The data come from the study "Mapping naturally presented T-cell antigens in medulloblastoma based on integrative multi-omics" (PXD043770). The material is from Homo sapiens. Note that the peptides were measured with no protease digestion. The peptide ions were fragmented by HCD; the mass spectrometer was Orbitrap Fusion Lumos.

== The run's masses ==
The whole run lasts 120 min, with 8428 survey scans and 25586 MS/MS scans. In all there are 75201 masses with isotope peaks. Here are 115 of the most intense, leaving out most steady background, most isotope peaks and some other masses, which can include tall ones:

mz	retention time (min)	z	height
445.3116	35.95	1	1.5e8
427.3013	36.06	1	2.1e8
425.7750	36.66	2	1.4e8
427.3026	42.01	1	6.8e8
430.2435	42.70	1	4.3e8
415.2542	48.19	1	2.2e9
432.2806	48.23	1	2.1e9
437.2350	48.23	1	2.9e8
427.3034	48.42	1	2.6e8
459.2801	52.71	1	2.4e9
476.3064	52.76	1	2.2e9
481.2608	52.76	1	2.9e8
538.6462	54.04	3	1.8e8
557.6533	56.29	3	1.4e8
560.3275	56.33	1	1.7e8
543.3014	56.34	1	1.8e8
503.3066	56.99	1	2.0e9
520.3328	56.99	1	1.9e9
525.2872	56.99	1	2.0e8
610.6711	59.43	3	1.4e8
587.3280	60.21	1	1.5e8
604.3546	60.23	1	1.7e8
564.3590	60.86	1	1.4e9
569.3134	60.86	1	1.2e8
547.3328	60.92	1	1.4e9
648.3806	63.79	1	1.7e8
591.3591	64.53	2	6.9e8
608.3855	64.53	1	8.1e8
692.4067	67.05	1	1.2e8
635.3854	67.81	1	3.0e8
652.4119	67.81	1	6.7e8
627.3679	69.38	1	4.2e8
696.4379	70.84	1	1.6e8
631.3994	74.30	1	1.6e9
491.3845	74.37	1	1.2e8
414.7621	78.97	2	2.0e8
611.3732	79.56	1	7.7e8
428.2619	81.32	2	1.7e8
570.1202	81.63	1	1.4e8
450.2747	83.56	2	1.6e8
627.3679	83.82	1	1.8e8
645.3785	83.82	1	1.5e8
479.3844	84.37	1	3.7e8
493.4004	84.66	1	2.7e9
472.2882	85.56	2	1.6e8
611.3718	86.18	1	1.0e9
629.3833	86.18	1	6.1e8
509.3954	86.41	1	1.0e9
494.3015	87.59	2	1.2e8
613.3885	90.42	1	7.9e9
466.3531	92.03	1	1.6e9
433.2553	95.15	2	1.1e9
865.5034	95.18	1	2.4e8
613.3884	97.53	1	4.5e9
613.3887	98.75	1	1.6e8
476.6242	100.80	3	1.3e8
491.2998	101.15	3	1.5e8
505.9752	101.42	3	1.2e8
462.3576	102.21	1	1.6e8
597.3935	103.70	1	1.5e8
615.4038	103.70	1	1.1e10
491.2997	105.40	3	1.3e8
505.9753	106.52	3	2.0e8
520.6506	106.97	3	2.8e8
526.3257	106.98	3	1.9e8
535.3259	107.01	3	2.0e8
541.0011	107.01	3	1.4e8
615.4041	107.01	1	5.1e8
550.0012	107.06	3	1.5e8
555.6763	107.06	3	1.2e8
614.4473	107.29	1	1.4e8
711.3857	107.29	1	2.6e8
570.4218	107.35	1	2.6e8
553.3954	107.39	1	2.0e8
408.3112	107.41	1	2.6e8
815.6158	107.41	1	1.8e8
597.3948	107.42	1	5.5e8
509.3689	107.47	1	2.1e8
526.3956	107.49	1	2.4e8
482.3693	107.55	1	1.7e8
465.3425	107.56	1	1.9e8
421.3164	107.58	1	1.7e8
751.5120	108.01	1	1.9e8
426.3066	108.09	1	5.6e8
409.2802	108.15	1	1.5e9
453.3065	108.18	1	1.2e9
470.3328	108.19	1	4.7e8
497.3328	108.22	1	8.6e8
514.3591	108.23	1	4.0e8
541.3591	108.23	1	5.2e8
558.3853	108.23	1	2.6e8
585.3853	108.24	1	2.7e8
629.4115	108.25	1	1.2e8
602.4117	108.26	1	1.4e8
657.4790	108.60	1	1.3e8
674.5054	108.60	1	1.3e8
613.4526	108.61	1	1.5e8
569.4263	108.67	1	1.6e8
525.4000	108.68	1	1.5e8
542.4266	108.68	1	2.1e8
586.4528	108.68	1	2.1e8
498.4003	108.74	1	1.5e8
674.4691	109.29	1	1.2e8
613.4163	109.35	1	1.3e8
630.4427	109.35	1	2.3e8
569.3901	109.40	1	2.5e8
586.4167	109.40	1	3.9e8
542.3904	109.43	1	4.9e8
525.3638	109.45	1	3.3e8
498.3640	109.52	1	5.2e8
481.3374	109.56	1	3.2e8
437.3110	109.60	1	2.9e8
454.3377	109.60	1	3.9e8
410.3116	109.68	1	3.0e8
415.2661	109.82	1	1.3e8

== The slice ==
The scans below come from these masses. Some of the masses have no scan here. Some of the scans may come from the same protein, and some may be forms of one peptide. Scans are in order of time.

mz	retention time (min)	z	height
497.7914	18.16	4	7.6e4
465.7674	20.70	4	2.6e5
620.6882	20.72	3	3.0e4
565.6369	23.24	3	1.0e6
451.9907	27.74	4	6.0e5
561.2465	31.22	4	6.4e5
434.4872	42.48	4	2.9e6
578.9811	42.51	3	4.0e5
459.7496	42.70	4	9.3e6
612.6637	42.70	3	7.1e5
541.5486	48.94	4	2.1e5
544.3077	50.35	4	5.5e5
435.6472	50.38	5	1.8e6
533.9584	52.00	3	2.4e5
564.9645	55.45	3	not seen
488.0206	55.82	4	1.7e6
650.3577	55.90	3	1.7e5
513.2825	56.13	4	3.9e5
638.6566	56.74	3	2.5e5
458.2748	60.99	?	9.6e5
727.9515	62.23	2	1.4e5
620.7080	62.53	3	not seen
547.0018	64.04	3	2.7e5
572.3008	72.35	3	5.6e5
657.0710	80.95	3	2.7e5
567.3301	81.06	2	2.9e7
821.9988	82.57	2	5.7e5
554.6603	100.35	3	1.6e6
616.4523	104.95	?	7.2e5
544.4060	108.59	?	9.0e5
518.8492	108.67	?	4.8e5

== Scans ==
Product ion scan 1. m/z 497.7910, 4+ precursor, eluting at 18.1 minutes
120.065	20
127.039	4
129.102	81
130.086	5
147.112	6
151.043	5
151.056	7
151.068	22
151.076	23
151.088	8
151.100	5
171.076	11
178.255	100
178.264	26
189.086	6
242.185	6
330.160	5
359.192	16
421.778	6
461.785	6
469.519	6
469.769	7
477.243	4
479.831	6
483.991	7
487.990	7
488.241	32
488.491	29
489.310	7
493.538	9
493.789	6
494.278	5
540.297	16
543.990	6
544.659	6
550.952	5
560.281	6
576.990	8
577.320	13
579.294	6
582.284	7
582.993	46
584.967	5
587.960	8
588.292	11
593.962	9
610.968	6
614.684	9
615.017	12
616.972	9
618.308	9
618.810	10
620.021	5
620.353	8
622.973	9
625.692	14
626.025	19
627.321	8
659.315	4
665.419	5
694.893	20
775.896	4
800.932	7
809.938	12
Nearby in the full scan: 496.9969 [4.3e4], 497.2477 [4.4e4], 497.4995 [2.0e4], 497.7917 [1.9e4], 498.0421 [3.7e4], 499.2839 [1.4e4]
Peak identities: 147.112 = y1 +K; 359.192 = y3 +PD; 659.315 = y5 +YH; 330.160 = y5 2+; 809.938 = y13 2+; 540.297 = y13 3+; 582.993 = y14 3+ +K; 625.692 = y15 3+ +K; 469.519 = y15 4+; 242.185 = b2 +LK; 665.419 = b11 2+; 543.990 = b13 3+ +YH; 614.684 = b15 3+ +PD; 129.102 = y1-H2O; 130.086 = y1-NH3; 800.932 = y13-H2O 2+; 493.538 = p-NH3 4+; 469.769 = y15 4+ M+1; 493.789 = p-NH3 4+ M+1; 615.017 = b15 3+ M+1; 626.025 = y15 3+ M+1
What it could be:
1. LKKAYRKLAKEYHPDK (90%)
Protein: DnaJ homolog subfamily A member 2 (DNAJA2, O60884)

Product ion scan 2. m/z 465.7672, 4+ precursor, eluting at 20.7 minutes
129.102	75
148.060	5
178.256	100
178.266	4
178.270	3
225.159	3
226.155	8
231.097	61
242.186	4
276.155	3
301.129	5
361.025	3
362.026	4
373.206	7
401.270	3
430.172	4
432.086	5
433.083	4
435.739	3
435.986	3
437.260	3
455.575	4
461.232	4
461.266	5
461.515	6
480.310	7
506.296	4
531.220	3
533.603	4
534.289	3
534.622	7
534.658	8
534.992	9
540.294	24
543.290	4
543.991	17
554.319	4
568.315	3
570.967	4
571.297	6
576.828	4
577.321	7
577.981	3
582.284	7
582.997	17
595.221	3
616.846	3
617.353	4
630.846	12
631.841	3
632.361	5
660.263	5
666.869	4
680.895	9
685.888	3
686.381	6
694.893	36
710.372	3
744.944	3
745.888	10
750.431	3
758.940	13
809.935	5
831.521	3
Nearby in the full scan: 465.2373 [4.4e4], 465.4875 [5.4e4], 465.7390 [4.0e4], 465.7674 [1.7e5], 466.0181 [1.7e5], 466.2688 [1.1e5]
Against scan 1, the neutral mass is about 128.10 Da lighter. The peaks in common include that scan's b2 and b13 3+. Moved by the same mass, divided by the ion's charge: that scan's y3 to 231.097 (y2 here), y5 to 531.220 (y4 here), y13 2+ to 745.888 (y12 2+ here), y14 3+ to 540.294 (y13 3+ here), y15 3+ to 582.997 (y14 3+ here).
Peak identities: 231.097 = y2 +PD; 531.220 = y4 +YH; 660.263 = y5 +E; 710.372 = y11 2+; 745.888 = y12 2+ +A; 809.935 = y13 2+ +K; 540.294 = y13 3+; 582.997 = y14 3+ +K; 242.186 = b2 +LK; 543.991 = b13 3+; 225.159 = b2-NH3; 461.266 = p-H2O 4+; 461.515 = p-NH3 4+; 430.172 = int(EYH)
What it could be:
1. LKKAYRKLAKEYHPD (95%)
Protein: DnaJ homolog subfamily A member 2 (DNAJA2, O60884)

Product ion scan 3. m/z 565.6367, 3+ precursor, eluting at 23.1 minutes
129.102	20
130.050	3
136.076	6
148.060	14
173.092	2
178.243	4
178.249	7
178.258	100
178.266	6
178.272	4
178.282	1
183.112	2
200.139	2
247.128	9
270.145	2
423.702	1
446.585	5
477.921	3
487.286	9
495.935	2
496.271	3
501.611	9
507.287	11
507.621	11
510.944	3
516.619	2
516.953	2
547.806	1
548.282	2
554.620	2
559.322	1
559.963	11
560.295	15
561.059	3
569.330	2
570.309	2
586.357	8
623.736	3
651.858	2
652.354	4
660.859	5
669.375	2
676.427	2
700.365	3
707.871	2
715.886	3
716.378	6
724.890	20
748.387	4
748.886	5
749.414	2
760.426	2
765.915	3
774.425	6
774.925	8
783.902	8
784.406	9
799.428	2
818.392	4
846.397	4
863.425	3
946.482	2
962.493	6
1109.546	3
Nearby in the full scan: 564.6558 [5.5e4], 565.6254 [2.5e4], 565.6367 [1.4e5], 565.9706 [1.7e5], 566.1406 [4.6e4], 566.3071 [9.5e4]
Peak identities: 148.060 = y1 +E; 247.128 = y2 +V; 818.392 = y7; 946.482 = y8 +K; 1109.546 = y9 +Y; 748.387 = y13 2+; 783.902 = y14 2+ +A; 200.139 = b2 +KA; 487.286 = b5 +SSI; 586.357 = b6 +V; 749.414 = b7 +Y; 660.859 = b12 2+; 724.890 = b13 2+ +Q; 774.425 = b14 2+ +V; 130.050 = y1-H2O; 183.112 = b2-NH3; 270.145 = b3-NH3; 569.330 = b6-NH3; 651.858 = b12-H2O 2+; 652.354 = b12-NH3 2+; 715.886 = b13-H2O 2+; 716.378 = b13-NH3 2+; 765.915 = b14-NH3 2+; 559.963 = p-NH3 3+; 136.076 = imm Y; 560.295 = p-NH3 3+ M+1; 748.886 = y13 2+ M+1; 774.925 = b14 2+ M+1; 784.406 = y14 2+ M+1
What it could be:
1. KASSIVYKKEGEQVE (99%)
Protein: T-cell surface glycoprotein CD4 (CD4, P01730)

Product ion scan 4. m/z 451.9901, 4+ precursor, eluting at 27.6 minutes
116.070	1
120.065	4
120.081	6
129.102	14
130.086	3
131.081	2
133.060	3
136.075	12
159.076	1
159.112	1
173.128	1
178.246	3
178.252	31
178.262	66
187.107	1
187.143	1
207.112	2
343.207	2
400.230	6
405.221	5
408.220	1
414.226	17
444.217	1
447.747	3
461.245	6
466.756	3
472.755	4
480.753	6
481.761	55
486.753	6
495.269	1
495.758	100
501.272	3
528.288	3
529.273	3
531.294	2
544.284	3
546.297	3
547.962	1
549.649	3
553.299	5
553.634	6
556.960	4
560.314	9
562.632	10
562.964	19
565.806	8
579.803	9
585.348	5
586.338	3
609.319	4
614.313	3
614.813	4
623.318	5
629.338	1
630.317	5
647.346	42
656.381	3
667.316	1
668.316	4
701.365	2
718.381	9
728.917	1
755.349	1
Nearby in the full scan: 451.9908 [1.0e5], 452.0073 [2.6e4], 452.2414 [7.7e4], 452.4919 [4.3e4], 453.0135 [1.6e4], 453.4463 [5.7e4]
Peak identities: 120.065 = y1 +T; 461.245 = y4 +RAN; 560.314 = y5 +V; 647.346 = y6 +S; 718.381 = y7 +A; 408.220 = y8 2+ +P; 414.226 = b8 2+; 495.758 = b9 2+ +Y; 544.284 = b10 2+ +P; 579.803 = b11 2+ +A; 623.318 = b12 2+ +S; 562.632 = b16 3+; 444.217 = y4-NH3; 629.338 = y6-H2O; 630.317 = y6-NH3; 609.319 = y12-H2O 2+; 405.221 = b8-H2O 2+; 486.753 = b9-H2O 2+; 614.313 = b12-H2O 2+; 131.081 = int(AS-CO); 159.076 = int(AS); 159.112 = int(VS-CO); 187.107 = int(VS); 343.207 = int(SVR); 136.075 = imm Y; 562.964 = b16 3+ M+1
What it could be:
1. AERGRAVSYPASVRANT (90%)
Protein: Tenascin-X (TNXB, P22105)

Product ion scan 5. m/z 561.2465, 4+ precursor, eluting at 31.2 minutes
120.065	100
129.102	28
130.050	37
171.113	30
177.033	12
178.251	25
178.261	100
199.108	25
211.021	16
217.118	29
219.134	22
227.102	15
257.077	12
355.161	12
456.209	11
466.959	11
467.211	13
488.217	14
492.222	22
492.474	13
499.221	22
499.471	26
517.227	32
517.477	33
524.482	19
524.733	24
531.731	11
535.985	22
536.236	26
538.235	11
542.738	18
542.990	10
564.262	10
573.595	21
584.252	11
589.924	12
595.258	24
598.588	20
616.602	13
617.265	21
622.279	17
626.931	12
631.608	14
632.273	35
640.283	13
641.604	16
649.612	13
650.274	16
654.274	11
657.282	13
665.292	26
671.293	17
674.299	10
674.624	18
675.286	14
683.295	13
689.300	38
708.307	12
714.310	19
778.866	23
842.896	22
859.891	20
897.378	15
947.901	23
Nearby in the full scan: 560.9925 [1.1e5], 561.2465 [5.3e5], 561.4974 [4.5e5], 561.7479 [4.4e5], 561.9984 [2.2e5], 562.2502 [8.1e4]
Peak identities: no ion series assigned
What it could be: no reliable match

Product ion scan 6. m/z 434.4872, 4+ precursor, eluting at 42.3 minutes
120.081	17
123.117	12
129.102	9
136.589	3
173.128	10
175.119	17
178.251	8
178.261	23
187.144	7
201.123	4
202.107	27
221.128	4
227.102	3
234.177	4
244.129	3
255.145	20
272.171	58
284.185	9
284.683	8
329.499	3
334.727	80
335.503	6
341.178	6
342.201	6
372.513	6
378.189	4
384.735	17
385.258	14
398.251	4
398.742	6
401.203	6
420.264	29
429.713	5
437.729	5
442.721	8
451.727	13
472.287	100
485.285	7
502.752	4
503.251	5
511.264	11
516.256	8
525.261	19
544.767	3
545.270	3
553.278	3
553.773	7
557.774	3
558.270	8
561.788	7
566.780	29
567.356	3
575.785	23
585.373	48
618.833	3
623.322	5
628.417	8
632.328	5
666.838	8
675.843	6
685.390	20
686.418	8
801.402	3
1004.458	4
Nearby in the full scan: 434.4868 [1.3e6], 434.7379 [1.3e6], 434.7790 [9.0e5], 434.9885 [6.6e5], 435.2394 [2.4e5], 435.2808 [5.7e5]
Peak identities: 175.119 = y1 +R; 272.171 = y2 +P; 136.589 = y2 2+; 385.258 = y3 +L; 472.287 = y4 +S; 585.373 = y5 +L; 686.418 = y6 +T; 244.129 = b2 +KD; 801.402 = b6; 401.203 = b6 2+; 451.727 = b7 2+ +T; 525.261 = b8 2+ +F; 575.785 = b9 2+ +T; 632.328 = b10 2+ +L; 675.843 = b11 2+ +S; 255.145 = y2-NH3; 567.356 = y5-H2O; 284.185 = y5-H2O 2+; 227.102 = b2-NH3; 442.721 = b7-H2O 2+; 516.256 = b8-H2O 2+; 566.780 = b9-H2O 2+; 623.322 = b10-H2O 2+; 666.838 = b11-H2O 2+; 173.128 = int(LS-CO); 201.123 = int(LS); 120.081 = imm F
What it could be:
1. KDTYRHTFTLSLPR (99%)
Protein: Macrophage colony-stimulating factor 1 receptor (CSF1R, P07333)

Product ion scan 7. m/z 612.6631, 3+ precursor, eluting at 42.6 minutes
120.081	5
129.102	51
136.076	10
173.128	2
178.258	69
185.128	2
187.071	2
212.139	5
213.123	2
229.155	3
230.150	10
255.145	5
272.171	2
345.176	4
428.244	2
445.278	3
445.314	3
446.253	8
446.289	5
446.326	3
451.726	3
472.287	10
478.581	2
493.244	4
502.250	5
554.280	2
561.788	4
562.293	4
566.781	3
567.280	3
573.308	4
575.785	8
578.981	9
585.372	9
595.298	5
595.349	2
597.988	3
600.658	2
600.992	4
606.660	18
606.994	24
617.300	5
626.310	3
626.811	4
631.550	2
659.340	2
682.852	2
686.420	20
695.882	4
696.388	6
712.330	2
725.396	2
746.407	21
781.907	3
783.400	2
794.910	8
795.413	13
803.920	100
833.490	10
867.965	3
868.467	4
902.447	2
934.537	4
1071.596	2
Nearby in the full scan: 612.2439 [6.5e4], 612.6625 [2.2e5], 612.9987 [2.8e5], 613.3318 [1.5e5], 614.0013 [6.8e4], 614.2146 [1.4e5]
Against scan 6, the neutral mass is about 101.05 Da heavier. Shared peaks include scan 6's y2, y4, y5 and y6. Shifted by that mass, divided by the ion's charge: that scan's b2 to 345.176 (b3 here), b6 to 902.447 (b7 here), b6 2+ to 451.726 (b7 2+ here), b7 2+ to 502.250 (b8 2+ here), b8 2+ to 575.785 (b9 2+ here).
Peak identities: 272.171 = y2 +PR; 472.287 = y4 +SL; 585.372 = y5 +L; 686.420 = y6 +T; 833.490 = y7 +F; 934.537 = y8 +T; 1071.596 = y9 +H; 695.882 = y11 2+ +YR; 746.407 = y12 2+ +T; 803.920 = y13 2+ +D; 867.965 = y14 2+ +K; 578.981 = y14 3+; 230.150 = b2 +TK; 345.176 = b3 +D; 902.447 = b7; 451.726 = b7 2+; 502.250 = b8 2+ +T; 575.785 = b9 2+ +F; 626.310 = b10 2+ +T; 682.852 = b11 2+ +L; 255.145 = y2-NH3; 794.910 = y13-H2O 2+; 795.413 = y13-NH3 2+; 212.139 = b2-H2O; 213.123 = b2-NH3; 493.244 = b8-H2O 2+; 566.781 = b9-H2O 2+; 617.300 = b10-H2O 2+; 606.660 = p-H2O 3+; 606.994 = p-NH3 3+; 120.081 = imm F; 136.076 = imm Y; 567.280 = b9-H2O 2+ M+1; 626.811 = b10 2+ M+1; 696.388 = y11 2+ M+1; 868.467 = y14 2+ M+1
What it could be:
1. TKDTYRHTFTLSLPR (99%)
Protein: Macrophage colony-stimulating factor 1 receptor (CSF1R, P07333)

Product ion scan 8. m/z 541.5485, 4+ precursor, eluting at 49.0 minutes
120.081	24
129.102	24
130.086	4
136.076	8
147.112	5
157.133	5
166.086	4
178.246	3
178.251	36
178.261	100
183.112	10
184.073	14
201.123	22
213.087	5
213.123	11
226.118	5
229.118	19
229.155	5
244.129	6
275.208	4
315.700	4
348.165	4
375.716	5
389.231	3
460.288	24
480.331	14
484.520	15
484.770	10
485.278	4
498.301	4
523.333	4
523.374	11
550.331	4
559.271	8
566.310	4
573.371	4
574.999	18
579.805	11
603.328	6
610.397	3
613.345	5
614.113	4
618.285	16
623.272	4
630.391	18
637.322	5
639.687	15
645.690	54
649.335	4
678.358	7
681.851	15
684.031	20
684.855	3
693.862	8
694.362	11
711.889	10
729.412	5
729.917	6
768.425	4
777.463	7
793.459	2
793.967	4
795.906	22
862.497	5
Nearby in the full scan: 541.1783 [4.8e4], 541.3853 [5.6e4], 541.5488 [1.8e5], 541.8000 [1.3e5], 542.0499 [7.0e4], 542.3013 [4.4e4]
Peak identities: 147.112 = y1 +K; 275.208 = y2 +K; 460.288 = y4 +AN; 573.371 = y5 +I; 630.391 = y6 +G; 315.700 = y6 2+; 777.463 = y7 +F; 389.231 = y7 2+; 729.412 = y12 2+; 793.459 = y13 2+ +K; 574.999 = y14 3+ +H; 613.345 = y15 3+ +D; 645.690 = y16 3+ +P; 484.520 = y16 4+; 684.031 = y17 3+ +D; 229.118 = b2 +LD; 637.322 = b10 2+; 693.862 = b11 2+ +L; 795.906 = b13 2+ +FG; 129.102 = y1-H2O; 130.086 = y1-NH3; 684.855 = b11-H2O 2+; 201.123 = a2; 120.081 = imm F; 136.076 = imm Y; 484.770 = y16 4+ M+1; 694.362 = b11 2+ M+1; 729.917 = y12 2+ M+1; 793.967 = y13 2+ M+1
What it could be:
1. LDPDHKYRFTLFGIANKK (99%)
Protein: Tenascin-X (TNXB, P22105)

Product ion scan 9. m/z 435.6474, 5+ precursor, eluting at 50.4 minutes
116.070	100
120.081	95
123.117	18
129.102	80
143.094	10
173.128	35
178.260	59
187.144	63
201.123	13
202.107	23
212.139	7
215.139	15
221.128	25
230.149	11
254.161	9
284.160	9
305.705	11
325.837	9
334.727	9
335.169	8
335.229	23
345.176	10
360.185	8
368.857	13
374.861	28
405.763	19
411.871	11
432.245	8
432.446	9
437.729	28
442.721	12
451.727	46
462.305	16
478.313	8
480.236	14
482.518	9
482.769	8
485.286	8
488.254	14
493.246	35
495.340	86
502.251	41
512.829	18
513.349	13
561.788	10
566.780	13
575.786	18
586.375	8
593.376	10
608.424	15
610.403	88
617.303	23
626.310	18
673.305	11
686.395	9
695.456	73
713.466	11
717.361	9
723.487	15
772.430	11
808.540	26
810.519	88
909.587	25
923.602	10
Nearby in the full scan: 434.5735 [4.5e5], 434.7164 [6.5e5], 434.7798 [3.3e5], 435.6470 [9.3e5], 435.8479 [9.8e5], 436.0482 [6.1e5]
Relative to scan 7, this peptide measures about 338.23 Da heavier. Shared peaks include scan 7's b2, b3, b7 2+, b8 2+, b9 2+ and b10 2+. Moved by the same mass: that scan's y2 to 610.403 (y5 here), y4 to 810.519 (y7 here), y5 to 923.602 (y8 here).
Peak identities: 116.070 = y1 +P; 513.349 = y4 +RLK; 610.403 = y5 +P; 305.705 = y5 2+; 723.487 = y6 +L; 810.519 = y7 +S; 405.763 = y7 2+; 923.602 = y8 +L; 462.305 = y8 2+; 512.829 = y9 2+ +T; 230.149 = b2 +TK; 345.176 = b3 +D; 451.727 = b7 2+; 502.251 = b8 2+ +T; 335.169 = b8 3+; 575.786 = b9 2+ +F; 626.310 = b10 2+ +T; 495.340 = y4-H2O; 593.376 = y5-NH3; 212.139 = b2-H2O; 442.721 = b7-H2O 2+; 493.246 = b8-H2O 2+; 566.780 = b9-H2O 2+; 617.303 = b10-H2O 2+; 717.361 = b12-H2O 2+; 432.245 = p-NH3 5+; 173.128 = int(LS-CO); 187.144 = int(TL-CO); 201.123 = int(LS); 215.139 = int(TL); 254.161 = int(PR); 120.081 = imm F; 432.446 = p-NH3 5+ M+1
What it could be:
1. TKDTYRHTFTLSLPRLKP (99%)
Protein: Macrophage colony-stimulating factor 1 receptor (CSF1R, P07333)

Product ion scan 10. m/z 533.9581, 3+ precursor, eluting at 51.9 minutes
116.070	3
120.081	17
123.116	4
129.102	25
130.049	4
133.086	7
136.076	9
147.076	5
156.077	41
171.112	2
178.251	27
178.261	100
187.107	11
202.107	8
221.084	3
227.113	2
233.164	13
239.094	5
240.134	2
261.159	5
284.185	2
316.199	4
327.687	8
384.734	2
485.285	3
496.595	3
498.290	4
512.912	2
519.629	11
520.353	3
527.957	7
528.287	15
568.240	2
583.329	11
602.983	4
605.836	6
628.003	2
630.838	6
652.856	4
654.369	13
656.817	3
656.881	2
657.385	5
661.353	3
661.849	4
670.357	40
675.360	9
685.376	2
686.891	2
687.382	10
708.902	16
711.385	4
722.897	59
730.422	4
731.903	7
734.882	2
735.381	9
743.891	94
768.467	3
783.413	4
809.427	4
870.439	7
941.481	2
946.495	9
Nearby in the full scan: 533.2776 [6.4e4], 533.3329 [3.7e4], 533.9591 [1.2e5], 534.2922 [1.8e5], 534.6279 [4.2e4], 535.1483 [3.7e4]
Peak identities: 156.077 = y1 +H; 227.113 = y2 +A; 583.329 = y5 +SRL; 654.369 = y6 +A; 327.687 = y6 2+; 783.413 = y7 +E; 870.439 = y8 +S; 941.481 = y9 +A; 605.836 = y11 2+ +RI; 670.357 = y12 2+ +E; 743.891 = y13 2+ +F; 261.159 = b2 +IF; 730.422 = b6; 946.495 = b8 +SE; 630.838 = b11 2+ +ASR; 687.382 = b12 2+ +L; 722.897 = b13 2+ +A; 661.353 = y12-H2O 2+; 661.849 = y12-NH3 2+; 734.882 = y13-H2O 2+; 735.381 = y13-NH3 2+; 233.164 = a2; 527.957 = p-H2O 3+; 528.287 = p-NH3 3+; 120.081 = imm F
What it could be:
1. IFERIASEASRLAH (99%)
Protein: Histone H2B type 1-L (H2BC13, Q99880) (or a close relative)

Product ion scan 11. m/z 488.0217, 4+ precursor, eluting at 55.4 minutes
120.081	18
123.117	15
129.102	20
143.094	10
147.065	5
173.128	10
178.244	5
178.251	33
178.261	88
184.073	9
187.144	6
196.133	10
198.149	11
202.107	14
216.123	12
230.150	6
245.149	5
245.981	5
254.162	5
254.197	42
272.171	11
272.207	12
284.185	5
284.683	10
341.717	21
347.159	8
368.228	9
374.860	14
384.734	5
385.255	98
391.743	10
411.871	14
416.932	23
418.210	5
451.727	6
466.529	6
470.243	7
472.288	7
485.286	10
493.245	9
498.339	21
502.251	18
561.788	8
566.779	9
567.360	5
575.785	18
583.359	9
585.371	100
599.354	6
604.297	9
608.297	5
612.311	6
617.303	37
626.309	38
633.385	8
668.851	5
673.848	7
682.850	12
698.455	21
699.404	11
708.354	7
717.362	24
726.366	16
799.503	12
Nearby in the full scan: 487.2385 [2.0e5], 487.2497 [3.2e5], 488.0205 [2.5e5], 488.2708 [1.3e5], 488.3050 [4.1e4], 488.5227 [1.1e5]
Against scan 7, this peptide measures about 113.09 Da heavier. Shared peaks include scan 7's b2, b7 2+, b8 2+, b9 2+, b10 2+ and b11 2+. Shifted by that mass: that scan's y2 to 385.255 (y3 here), y4 to 585.371 (y5 here), y5 to 698.455 (y6 here), y6 to 799.503 (y7 here).
Peak identities: 385.255 = y3 +PRL; 498.339 = y4 +L; 585.371 = y5 +S; 698.455 = y6 +L; 799.503 = y7 +T; 230.150 = b2 +TK; 451.727 = b7 2+; 502.251 = b8 2+ +T; 575.785 = b9 2+ +F; 626.309 = b10 2+ +T; 682.850 = b11 2+ +L; 726.366 = b12 2+ +S; 368.228 = y3-NH3; 567.360 = y5-H2O; 284.185 = y5-H2O 2+; 391.743 = y7-NH3 2+; 493.245 = b8-H2O 2+; 566.779 = b9-H2O 2+; 617.303 = b10-H2O 2+; 673.848 = b11-H2O 2+; 717.362 = b12-H2O 2+; 254.162 = int(PR); 120.081 = imm F
What it could be:
1. TKDTYRHTFTLSLPRL (99%)
Protein: Macrophage colony-stimulating factor 1 receptor (CSF1R, P07333)

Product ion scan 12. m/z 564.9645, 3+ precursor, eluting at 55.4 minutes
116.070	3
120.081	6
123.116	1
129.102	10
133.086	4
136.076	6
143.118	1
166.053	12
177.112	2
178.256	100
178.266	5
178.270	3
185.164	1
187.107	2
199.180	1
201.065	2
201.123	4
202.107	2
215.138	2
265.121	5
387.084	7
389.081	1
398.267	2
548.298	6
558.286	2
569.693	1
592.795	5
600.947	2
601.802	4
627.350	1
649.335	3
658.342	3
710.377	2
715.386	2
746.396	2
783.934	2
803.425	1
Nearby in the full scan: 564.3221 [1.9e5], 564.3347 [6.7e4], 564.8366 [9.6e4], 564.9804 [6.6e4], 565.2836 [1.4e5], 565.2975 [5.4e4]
Peak identities: 166.053 = y1 +M(+15.99); 265.121 = y2 +V; 803.425 = b6; 558.286 = b9 2+ +PSQ; 601.802 = b10 2+ +S; 658.342 = b11 2+ +I; 201.123 = y2-CH4SO; 592.795 = b10-H2O 2+; 649.335 = b11-H2O 2+; 120.081 = imm F; 136.076 = imm Y
What it could be:
1. IKYHFNPSQSILVM(+15.99) (90%)
Protein: Calsyntenin-2 (CLSTN2, Q9H4D0)

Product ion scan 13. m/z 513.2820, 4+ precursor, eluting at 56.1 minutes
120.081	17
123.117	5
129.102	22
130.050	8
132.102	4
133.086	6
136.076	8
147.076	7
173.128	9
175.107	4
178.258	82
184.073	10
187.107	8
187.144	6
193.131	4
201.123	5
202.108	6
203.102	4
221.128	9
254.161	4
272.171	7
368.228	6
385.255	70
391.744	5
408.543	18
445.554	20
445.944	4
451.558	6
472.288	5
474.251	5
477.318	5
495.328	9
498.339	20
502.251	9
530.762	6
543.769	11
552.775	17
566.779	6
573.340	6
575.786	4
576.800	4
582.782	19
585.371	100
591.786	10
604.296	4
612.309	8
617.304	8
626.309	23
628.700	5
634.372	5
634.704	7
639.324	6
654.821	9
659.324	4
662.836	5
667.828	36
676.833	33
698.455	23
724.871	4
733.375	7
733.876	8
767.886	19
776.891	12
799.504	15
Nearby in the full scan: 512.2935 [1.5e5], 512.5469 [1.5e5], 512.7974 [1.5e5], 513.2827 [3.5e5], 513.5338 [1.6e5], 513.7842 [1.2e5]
Relative to scan 11, this peptide measures about 101.04 Da heavier. The peaks in common include scan 11's y3, y4, y5, y6 and y7. Shifted by that mass, divided by the ion's charge: that scan's b7 2+ to 502.251 (b8 2+ here), b8 2+ to 552.775 (b9 2+ here), b9 2+ to 626.309 (b10 2+ here), b10 2+ to 676.833 (b11 2+ here), b11 2+ to 733.375 (b12 2+ here).
Peak identities: 132.102 = y1 +L; 385.255 = y3 +PR; 193.131 = y3 2+; 498.339 = y4 +L; 585.371 = y5 +S; 698.455 = y6 +L; 799.504 = y7 +T; 203.102 = b2 +TT; 502.251 = b8 2+; 552.775 = b9 2+ +T; 626.309 = b10 2+ +F; 676.833 = b11 2+ +T; 451.558 = b11 3+; 733.375 = b12 2+ +L; 776.891 = b13 2+ +S; 368.228 = y3-NH3; 391.744 = y7-NH3 2+; 543.769 = b9-H2O 2+; 617.304 = b10-H2O 2+; 667.828 = b11-H2O 2+; 767.886 = b13-H2O 2+; 175.107 = a2; 173.128 = int(LS-CO); 201.123 = int(LS); 254.161 = int(PR); 120.081 = imm F; 136.076 = imm Y; 733.876 = b12 2+ M+1
What it could be:
1. TTKDTYRHTFTLSLPRL (99%)
Protein: Macrophage colony-stimulating factor 1 receptor (CSF1R, P07333)

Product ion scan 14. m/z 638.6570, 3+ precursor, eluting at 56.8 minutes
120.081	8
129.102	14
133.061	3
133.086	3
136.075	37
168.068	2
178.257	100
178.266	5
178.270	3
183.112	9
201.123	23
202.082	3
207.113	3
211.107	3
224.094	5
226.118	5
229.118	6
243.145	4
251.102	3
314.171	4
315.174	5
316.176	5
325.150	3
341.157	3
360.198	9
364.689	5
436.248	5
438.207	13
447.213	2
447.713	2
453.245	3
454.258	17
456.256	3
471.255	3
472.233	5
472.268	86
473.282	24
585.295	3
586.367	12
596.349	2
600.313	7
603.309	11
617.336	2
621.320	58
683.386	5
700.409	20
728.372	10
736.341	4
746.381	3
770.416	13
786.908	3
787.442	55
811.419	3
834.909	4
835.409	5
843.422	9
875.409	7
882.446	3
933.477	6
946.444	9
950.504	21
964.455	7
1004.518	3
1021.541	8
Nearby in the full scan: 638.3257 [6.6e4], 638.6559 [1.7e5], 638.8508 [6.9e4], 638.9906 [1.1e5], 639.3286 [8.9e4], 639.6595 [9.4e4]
Peak identities: 133.061 = y1 +N; 360.198 = y3 +RA; 473.282 = y4 +L; 586.367 = y5 +L; 700.409 = y6 +N; 787.442 = y7 +S; 950.504 = y8 +Y; 1021.541 = y9 +A; 843.422 = y14 2+; 229.118 = b2 +EV; 471.255 = b4 +NK; 746.381 = b6 +FQ; 447.213 = b7 2+ +M(+15.99); 964.455 = b8 +A; 456.256 = y4-NH3; 683.386 = y6-NH3; 770.416 = y7-NH3; 933.477 = y8-NH3; 1004.518 = y9-NH3; 811.419 = y14-CH4SO 2+; 834.909 = y14-NH3 2+; 211.107 = b2-H2O; 325.150 = b3-H2O; 453.245 = b4-H2O; 600.313 = b5-H2O; 728.372 = b6-H2O; 364.689 = b6-H2O 2+; 875.409 = b7-H2O; 438.207 = b7-H2O 2+; 946.444 = b8-H2O; 882.446 = b15-H2O 2+; 201.123 = a2; 202.082 = int(SN); 243.145 = int(NK); 251.102 = int(YS); 120.081 = imm F; 136.075 = imm Y; 447.713 = b7 2+ M+1; 835.409 = y14-NH3 2+ M+1
What it could be:
1. EVNKFQM(+15.99)AYSNLLRAN (99%)
Protein: Signal recognition particle 14 kDa protein (SRP14, P37108)

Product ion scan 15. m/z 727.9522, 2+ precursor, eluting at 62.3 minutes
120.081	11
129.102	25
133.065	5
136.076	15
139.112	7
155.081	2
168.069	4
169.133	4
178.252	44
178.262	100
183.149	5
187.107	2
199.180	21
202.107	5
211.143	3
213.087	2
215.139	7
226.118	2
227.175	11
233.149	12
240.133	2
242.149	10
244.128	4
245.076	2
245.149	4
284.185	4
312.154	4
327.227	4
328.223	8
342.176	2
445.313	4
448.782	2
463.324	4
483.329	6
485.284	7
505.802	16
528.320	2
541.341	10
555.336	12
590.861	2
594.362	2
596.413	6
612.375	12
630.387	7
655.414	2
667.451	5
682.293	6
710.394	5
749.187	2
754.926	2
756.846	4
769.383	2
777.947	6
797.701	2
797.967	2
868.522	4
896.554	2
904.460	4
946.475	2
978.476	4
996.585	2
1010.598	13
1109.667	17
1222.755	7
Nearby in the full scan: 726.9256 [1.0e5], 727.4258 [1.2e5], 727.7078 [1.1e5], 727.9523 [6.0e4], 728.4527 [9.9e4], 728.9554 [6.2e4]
Peak identities: 233.149 = y2 +LT; 630.387 = y6; 242.149 = b2 +IQ; 483.329 = b4 +KI; 596.413 = b5 +L; 667.451 = b6 +A; 896.554 = b9 +TGA; 448.782 = b9 2+; 1010.598 = b10 +N; 505.802 = b10 2+; 1109.667 = b11 +V; 555.336 = b11 2+; 1222.755 = b12 +I; 215.139 = y2-H2O; 328.223 = y3-H2O; 612.375 = y6-H2O; 342.176 = int(GANV)
What it could be:
1. IQKILATGANVILT (99%)
Protein: T-complex protein 1 subunit alpha (TCP1, P17987)

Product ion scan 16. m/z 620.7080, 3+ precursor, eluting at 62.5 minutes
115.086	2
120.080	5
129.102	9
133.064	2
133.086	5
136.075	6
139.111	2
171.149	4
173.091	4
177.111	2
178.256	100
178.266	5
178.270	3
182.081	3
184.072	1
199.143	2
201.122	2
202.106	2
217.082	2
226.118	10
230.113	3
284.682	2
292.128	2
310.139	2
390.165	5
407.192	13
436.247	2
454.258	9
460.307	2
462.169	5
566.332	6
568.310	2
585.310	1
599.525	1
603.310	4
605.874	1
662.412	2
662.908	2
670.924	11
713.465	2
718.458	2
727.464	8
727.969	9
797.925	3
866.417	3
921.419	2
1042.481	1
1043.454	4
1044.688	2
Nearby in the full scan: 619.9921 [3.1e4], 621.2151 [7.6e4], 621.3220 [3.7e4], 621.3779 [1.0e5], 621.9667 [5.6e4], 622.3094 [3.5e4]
Peak identities: 182.081 = y1 +Y; 310.139 = y2 +Q; 407.192 = y3 +P; 129.102 = b2 2+ +KK; 1044.688 = b9; 670.924 = b12 2+ +PQA; 727.464 = b13 2+ +L; 292.128 = y2-H2O; 390.165 = y3-NH3; 662.412 = b12-NH3 2+; 718.458 = b13-H2O 2+; 136.075 = imm Y; 662.908 = b12-NH3 2+ M+1; 727.969 = b13 2+ M+1
What it could be:
1. KKLPLHLTLPQALPQY (90%)
Protein: T-cell surface glycoprotein CD4 (CD4, P01730)

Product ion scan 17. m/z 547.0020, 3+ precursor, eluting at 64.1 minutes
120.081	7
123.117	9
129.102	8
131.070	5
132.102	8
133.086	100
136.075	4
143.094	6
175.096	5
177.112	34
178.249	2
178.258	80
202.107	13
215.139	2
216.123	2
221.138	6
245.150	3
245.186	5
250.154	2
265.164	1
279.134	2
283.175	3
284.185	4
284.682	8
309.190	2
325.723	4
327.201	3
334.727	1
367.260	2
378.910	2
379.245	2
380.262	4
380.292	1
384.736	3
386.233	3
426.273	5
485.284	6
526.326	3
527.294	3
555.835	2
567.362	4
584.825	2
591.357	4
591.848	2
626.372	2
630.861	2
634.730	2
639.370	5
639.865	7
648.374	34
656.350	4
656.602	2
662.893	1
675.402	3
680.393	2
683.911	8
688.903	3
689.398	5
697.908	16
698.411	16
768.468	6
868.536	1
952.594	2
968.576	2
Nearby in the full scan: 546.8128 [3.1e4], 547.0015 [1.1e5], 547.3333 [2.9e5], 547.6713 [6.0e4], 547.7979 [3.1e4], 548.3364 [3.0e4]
Peak identities: 132.102 = y1 +L; 245.186 = y2 +I; 527.294 = b4; 768.468 = b6 +KI; 384.736 = b6 2+; 952.594 = b8 +LA; 555.835 = b10 2+ +TG; 591.357 = b11 2+ +A; 648.374 = b12 2+ +N; 697.908 = b13 2+ +V; 639.370 = b12-H2O 2+; 639.865 = b12-NH3 2+; 688.903 = b13-H2O 2+; 689.398 = b13-NH3 2+; 327.201 = int(NVI); 698.411 = b13 2+ M+1
What it could be:
1. ERIQKILATGANVIL (99%)
Protein: T-complex protein 1 subunit alpha (TCP1, P17987)

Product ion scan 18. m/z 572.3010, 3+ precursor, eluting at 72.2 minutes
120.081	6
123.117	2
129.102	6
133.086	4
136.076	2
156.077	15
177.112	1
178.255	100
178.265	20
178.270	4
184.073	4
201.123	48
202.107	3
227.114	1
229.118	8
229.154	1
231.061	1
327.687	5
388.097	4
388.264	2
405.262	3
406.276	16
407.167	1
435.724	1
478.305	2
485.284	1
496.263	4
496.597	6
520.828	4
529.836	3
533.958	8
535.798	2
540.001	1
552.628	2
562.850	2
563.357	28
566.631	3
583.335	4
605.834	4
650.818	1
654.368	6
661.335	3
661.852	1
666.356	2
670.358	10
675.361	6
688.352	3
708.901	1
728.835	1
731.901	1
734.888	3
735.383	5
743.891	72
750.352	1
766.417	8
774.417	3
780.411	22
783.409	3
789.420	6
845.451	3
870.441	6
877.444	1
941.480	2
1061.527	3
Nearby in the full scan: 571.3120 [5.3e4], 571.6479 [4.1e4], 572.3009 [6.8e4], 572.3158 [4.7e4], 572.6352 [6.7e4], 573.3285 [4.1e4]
Against scan 10, the neutral mass is about 115.03 Da heavier. The peaks in common include scan 10's y6, y6 2+, y7, y8, y9, y11 2+, y12 2+ and y13 2+. Shifted by that mass, divided by the ion's charge: that scan's b6 to 845.451 (b7 here), b8 to 1061.527 (b9 here), b11 2+ to 688.352 (b12 2+ here), b13 2+ to 780.411 (b14 2+ here).
Peak identities: 156.077 = y1 +H; 227.114 = y2 +A; 583.335 = y5 +SRL; 654.368 = y6 +A; 327.687 = y6 2+; 783.409 = y7 +E; 870.441 = y8 +S; 435.724 = y8 2+; 941.480 = y9 +A; 605.834 = y11 2+ +RI; 670.358 = y12 2+ +E; 743.891 = y13 2+ +F; 496.263 = y13 3+; 533.958 = y14 3+ +I; 229.118 = b2 +DI; 661.335 = b5 +FER; 774.417 = b6 +I; 845.451 = b7 +A; 1061.527 = b9 +SE; 688.352 = b12 2+ +ASR; 780.411 = b14 2+ +LA; 734.888 = y13-H2O 2+; 735.383 = y13-NH3 2+; 201.123 = a2; 120.081 = imm F; 496.597 = y13 3+ M+1
What it could be:
1. DIFERIASEASRLAH (99%)
Protein: Histone H2B type 1-L (H2BC13, Q99880) (or a close relative)

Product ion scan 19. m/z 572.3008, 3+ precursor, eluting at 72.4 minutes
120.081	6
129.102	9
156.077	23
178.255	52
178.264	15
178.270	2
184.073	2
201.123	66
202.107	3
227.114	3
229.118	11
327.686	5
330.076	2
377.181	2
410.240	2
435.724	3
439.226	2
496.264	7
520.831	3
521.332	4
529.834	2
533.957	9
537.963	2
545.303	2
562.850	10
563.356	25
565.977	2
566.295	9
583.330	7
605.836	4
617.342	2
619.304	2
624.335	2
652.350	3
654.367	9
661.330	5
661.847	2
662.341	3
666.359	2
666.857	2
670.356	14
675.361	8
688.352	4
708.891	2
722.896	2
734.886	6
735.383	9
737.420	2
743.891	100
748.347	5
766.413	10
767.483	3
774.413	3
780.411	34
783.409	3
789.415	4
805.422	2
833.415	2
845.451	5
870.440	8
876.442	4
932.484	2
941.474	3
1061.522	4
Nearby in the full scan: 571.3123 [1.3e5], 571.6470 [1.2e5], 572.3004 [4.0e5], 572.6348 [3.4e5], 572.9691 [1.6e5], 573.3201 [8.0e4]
The same precursor as scan 18 and at about the same time. The peaks in common include that scan's y8, y8 2+, y9, y11 2+, y12 2+, y13 2+, y13 3+ and y14 3+.
Peak identities: 156.077 = y1 +H; 227.114 = y2 +A; 583.330 = y5 +SRL; 654.367 = y6 +A; 327.686 = y6 2+; 783.409 = y7 +E; 870.440 = y8 +S; 435.724 = y8 2+; 941.474 = y9 +A; 605.836 = y11 2+ +RI; 670.356 = y12 2+ +E; 743.891 = y13 2+ +F; 496.264 = y13 3+; 533.957 = y14 3+ +I; 229.118 = b2 +DI; 661.330 = b5 +FER; 774.413 = b6 +I; 845.451 = b7 +A; 932.484 = b8 +S; 1061.522 = b9 +E; 688.352 = b12 2+ +ASR; 780.411 = b14 2+ +LA; 661.847 = y12-NH3 2+; 734.886 = y13-H2O 2+; 735.383 = y13-NH3 2+; 201.123 = a2; 566.295 = p-H2O 3+; 120.081 = imm F
What it could be:
1. DIFERIASEASRLAH (99%)
Protein: Histone H2B type 1-L (H2BC13, Q99880) (or a close relative)

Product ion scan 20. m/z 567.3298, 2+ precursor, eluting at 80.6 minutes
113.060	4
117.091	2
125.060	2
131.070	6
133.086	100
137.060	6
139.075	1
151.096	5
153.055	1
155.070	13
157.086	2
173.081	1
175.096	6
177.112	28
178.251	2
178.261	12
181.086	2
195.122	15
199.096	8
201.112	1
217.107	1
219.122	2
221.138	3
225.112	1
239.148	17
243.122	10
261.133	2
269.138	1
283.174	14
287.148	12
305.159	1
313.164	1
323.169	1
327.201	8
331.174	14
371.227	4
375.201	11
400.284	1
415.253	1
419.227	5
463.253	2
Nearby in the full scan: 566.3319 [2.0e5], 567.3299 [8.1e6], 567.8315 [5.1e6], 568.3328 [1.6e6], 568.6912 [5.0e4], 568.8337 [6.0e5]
Peak identities: no ion series assigned
What it could be: no reliable match

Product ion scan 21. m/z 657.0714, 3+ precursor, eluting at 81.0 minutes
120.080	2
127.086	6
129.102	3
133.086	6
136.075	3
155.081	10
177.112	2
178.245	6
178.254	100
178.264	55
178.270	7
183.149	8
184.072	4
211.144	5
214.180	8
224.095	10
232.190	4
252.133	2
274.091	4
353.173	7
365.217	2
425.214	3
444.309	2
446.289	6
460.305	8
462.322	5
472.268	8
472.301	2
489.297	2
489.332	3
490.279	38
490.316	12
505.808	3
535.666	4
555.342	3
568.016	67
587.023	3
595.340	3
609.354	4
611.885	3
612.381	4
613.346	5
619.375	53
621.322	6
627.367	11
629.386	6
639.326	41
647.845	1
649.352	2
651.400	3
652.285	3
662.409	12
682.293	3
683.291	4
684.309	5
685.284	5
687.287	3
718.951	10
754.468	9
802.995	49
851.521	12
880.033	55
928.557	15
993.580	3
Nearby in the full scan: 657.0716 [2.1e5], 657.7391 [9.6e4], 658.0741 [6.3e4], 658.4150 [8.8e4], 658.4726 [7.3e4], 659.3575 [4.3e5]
Peak identities: 505.808 = y9 2+; 555.342 = y10 2+ +V; 611.885 = y11 2+ +L; 662.409 = y12 2+ +T; 718.951 = y13 2+ +L; 754.468 = y14 2+ +A; 802.995 = y15 2+ +P; 851.521 = y16 2+ +P; 568.016 = y16 3+; 880.033 = y17 2+ +G; 587.023 = y17 3+; 928.557 = y18 2+ +P; 619.375 = y18 3+; 211.144 = b2 +IP; 365.217 = b4 +GP; 993.580 = y9-NH3; 183.149 = a2; 651.400 = p-NH3 3+; 252.133 = int(PGP); 612.381 = y11 2+ M+1
What it could be:
1. IPGPPALTLVPAELVRIRG (99%)
Protein: Macrophage colony-stimulating factor 1 receptor (CSF1R, P07333)

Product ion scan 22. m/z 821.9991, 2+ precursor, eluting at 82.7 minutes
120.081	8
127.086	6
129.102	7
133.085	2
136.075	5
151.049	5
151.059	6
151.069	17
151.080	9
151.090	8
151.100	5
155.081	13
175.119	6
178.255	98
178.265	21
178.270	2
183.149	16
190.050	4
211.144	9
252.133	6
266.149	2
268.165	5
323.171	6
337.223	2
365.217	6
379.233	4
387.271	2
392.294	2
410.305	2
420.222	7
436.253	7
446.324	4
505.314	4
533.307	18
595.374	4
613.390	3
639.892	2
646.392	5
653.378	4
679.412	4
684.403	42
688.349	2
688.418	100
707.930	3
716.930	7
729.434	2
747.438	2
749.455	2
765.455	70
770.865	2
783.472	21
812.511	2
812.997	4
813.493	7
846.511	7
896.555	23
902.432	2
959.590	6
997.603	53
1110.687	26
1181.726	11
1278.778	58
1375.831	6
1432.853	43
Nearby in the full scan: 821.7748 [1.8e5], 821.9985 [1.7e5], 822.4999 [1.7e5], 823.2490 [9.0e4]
Against scan 21, the neutral mass is about 326.21 Da lighter. The peaks in common include that scan's b2 and b4. Moved by the same mass, divided by the ion's charge: scan 21's y15 2+ to 639.892 (y12 2+ here), y16 2+ to 688.418 (y13 2+ here), y17 2+ to 716.930 (y14 2+ here), y18 2+ to 765.455 (y15 2+ here).
Peak identities: 175.119 = y1 +R; 387.271 = y3 +LV; 684.403 = y6 +PAE; 783.472 = y7 +V; 896.555 = y8 +L; 997.603 = y9 +T; 1110.687 = y10 +L; 1181.726 = y11 +A; 1278.778 = y12 +P; 639.892 = y12 2+; 1375.831 = y13 +P; 688.418 = y13 2+; 1432.853 = y14 +G; 716.930 = y14 2+; 765.455 = y15 2+ +P; 211.144 = b2 +IP; 268.165 = b3 +G; 365.217 = b4 +P; 533.307 = b6 +PA; 646.392 = b7 +L; 747.438 = b8 +T; 959.590 = b10 +LV; 679.412 = y13-H2O 2+; 707.930 = y14-H2O 2+; 729.434 = b8-H2O; 183.149 = a2; 337.223 = a4; 505.314 = a6; 812.997 = p-H2O 2+; 127.086 = int(PG-CO); 155.081 = int(PG); 252.133 = int(PGP); 266.149 = int(PPA); 323.171 = int(GPPA); 379.233 = int(PPAL); 420.222 = int(PGPPA); 813.493 = p-H2O 2+ M+1
What it could be:
1. IPGPPALTLVPAELVR (99%)
Protein: Macrophage colony-stimulating factor 1 receptor (CSF1R, P07333)

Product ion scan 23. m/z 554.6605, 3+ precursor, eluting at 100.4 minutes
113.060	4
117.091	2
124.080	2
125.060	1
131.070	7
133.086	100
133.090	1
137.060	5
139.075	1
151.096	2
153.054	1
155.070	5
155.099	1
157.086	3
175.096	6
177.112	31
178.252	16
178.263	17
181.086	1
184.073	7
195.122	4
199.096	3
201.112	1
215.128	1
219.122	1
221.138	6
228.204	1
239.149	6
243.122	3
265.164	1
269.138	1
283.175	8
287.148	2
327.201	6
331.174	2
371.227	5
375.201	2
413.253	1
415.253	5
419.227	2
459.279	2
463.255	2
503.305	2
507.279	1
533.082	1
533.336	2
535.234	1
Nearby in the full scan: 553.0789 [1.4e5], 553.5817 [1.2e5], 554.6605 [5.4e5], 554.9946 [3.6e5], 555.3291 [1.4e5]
Peak identities: no ion series assigned
What it could be: no peptide assigned

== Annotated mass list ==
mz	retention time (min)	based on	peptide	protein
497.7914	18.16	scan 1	LKKAYRKLAKEYHPDK	DNAJA2
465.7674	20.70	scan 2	LKKAYRKLAKEYHPD	DNAJA2
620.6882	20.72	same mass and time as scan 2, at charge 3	LKKAYRKLAKEYHPD	DNAJA2
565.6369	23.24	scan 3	KASSIVYKKEGEQVE	CD4
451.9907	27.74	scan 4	AERGRAVSYPASVRANT	TNXB
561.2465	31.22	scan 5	no label	-
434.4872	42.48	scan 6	KDTYRHTFTLSLPR	CSF1R
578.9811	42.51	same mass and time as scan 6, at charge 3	KDTYRHTFTLSLPR	CSF1R
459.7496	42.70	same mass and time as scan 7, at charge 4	TKDTYRHTFTLSLPR	CSF1R
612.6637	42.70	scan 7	TKDTYRHTFTLSLPR	CSF1R
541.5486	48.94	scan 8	LDPDHKYRFTLFGIANKK	TNXB
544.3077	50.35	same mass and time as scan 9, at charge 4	TKDTYRHTFTLSLPRLKP	CSF1R
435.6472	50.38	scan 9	TKDTYRHTFTLSLPRLKP	CSF1R
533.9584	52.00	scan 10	IFERIASEASRLAH	H2BC13 (or a close relative)
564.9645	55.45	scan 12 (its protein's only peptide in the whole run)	IKYHFNPSQSILVM(+15.99)	CLSTN2 (rests on one peptide)
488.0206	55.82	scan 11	TKDTYRHTFTLSLPRL	CSF1R
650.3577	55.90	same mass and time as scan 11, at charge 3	TKDTYRHTFTLSLPRL	CSF1R
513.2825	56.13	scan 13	TTKDTYRHTFTLSLPRL	CSF1R
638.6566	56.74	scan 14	EVNKFQM(+15.99)AYSNLLRAN	SRP14
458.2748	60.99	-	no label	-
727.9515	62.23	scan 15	IQKILATGANVILT	TCP1
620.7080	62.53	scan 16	KKLPLHLTLPQALPQY	CD4
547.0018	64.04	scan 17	ERIQKILATGANVIL	TCP1
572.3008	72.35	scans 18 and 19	DIFERIASEASRLAH	H2BC13 (or a close relative)
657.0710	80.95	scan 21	IPGPPALTLVPAELVRIRG	CSF1R
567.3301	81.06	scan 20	probably a PEG-type polymer or detergent, one of a series with steps of C2H4O	-
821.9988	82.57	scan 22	IPGPPALTLVPAELVR	CSF1R
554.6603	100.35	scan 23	no label	-
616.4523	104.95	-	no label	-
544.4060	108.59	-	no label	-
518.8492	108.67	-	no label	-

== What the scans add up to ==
- Scans 1 and 2: 2 peptides of DnaJ homolog subfamily A member 2 (DNAJA2, O60884). These scans cover residues 24-39 of its 412 residues.
- Scans 3 and 16: 2 peptides of T-cell surface glycoprotein CD4 (CD4, P01730). These scans cover residues 206-220 and 276-291 of its 458 residues.
- Scans 4 and 8: 2 peptides of Tenascin-X (TNXB, P22105). These scans cover residues 910-926 and 1217-1234 of its 4244 residues.
- Scans 6, 7, 9, 11, 13, 21 and 22: 7 peptides of Macrophage colony-stimulating factor 1 receptor (CSF1R, P07333). These scans cover residues 199-217 and 355-373 of its 972 residues.
- Scans 10, 18 and 19: 2 peptides of Histone H2B type 1-L (H2BC13, Q99880). These scans cover residues 69-83 of its 126 residues. Each could also come from a close relative.
- Scans 15 and 17: 2 peptides of T-complex protein 1 subunit alpha (TCP1, P17987). These scans cover residues 273-288 of its 556 residues.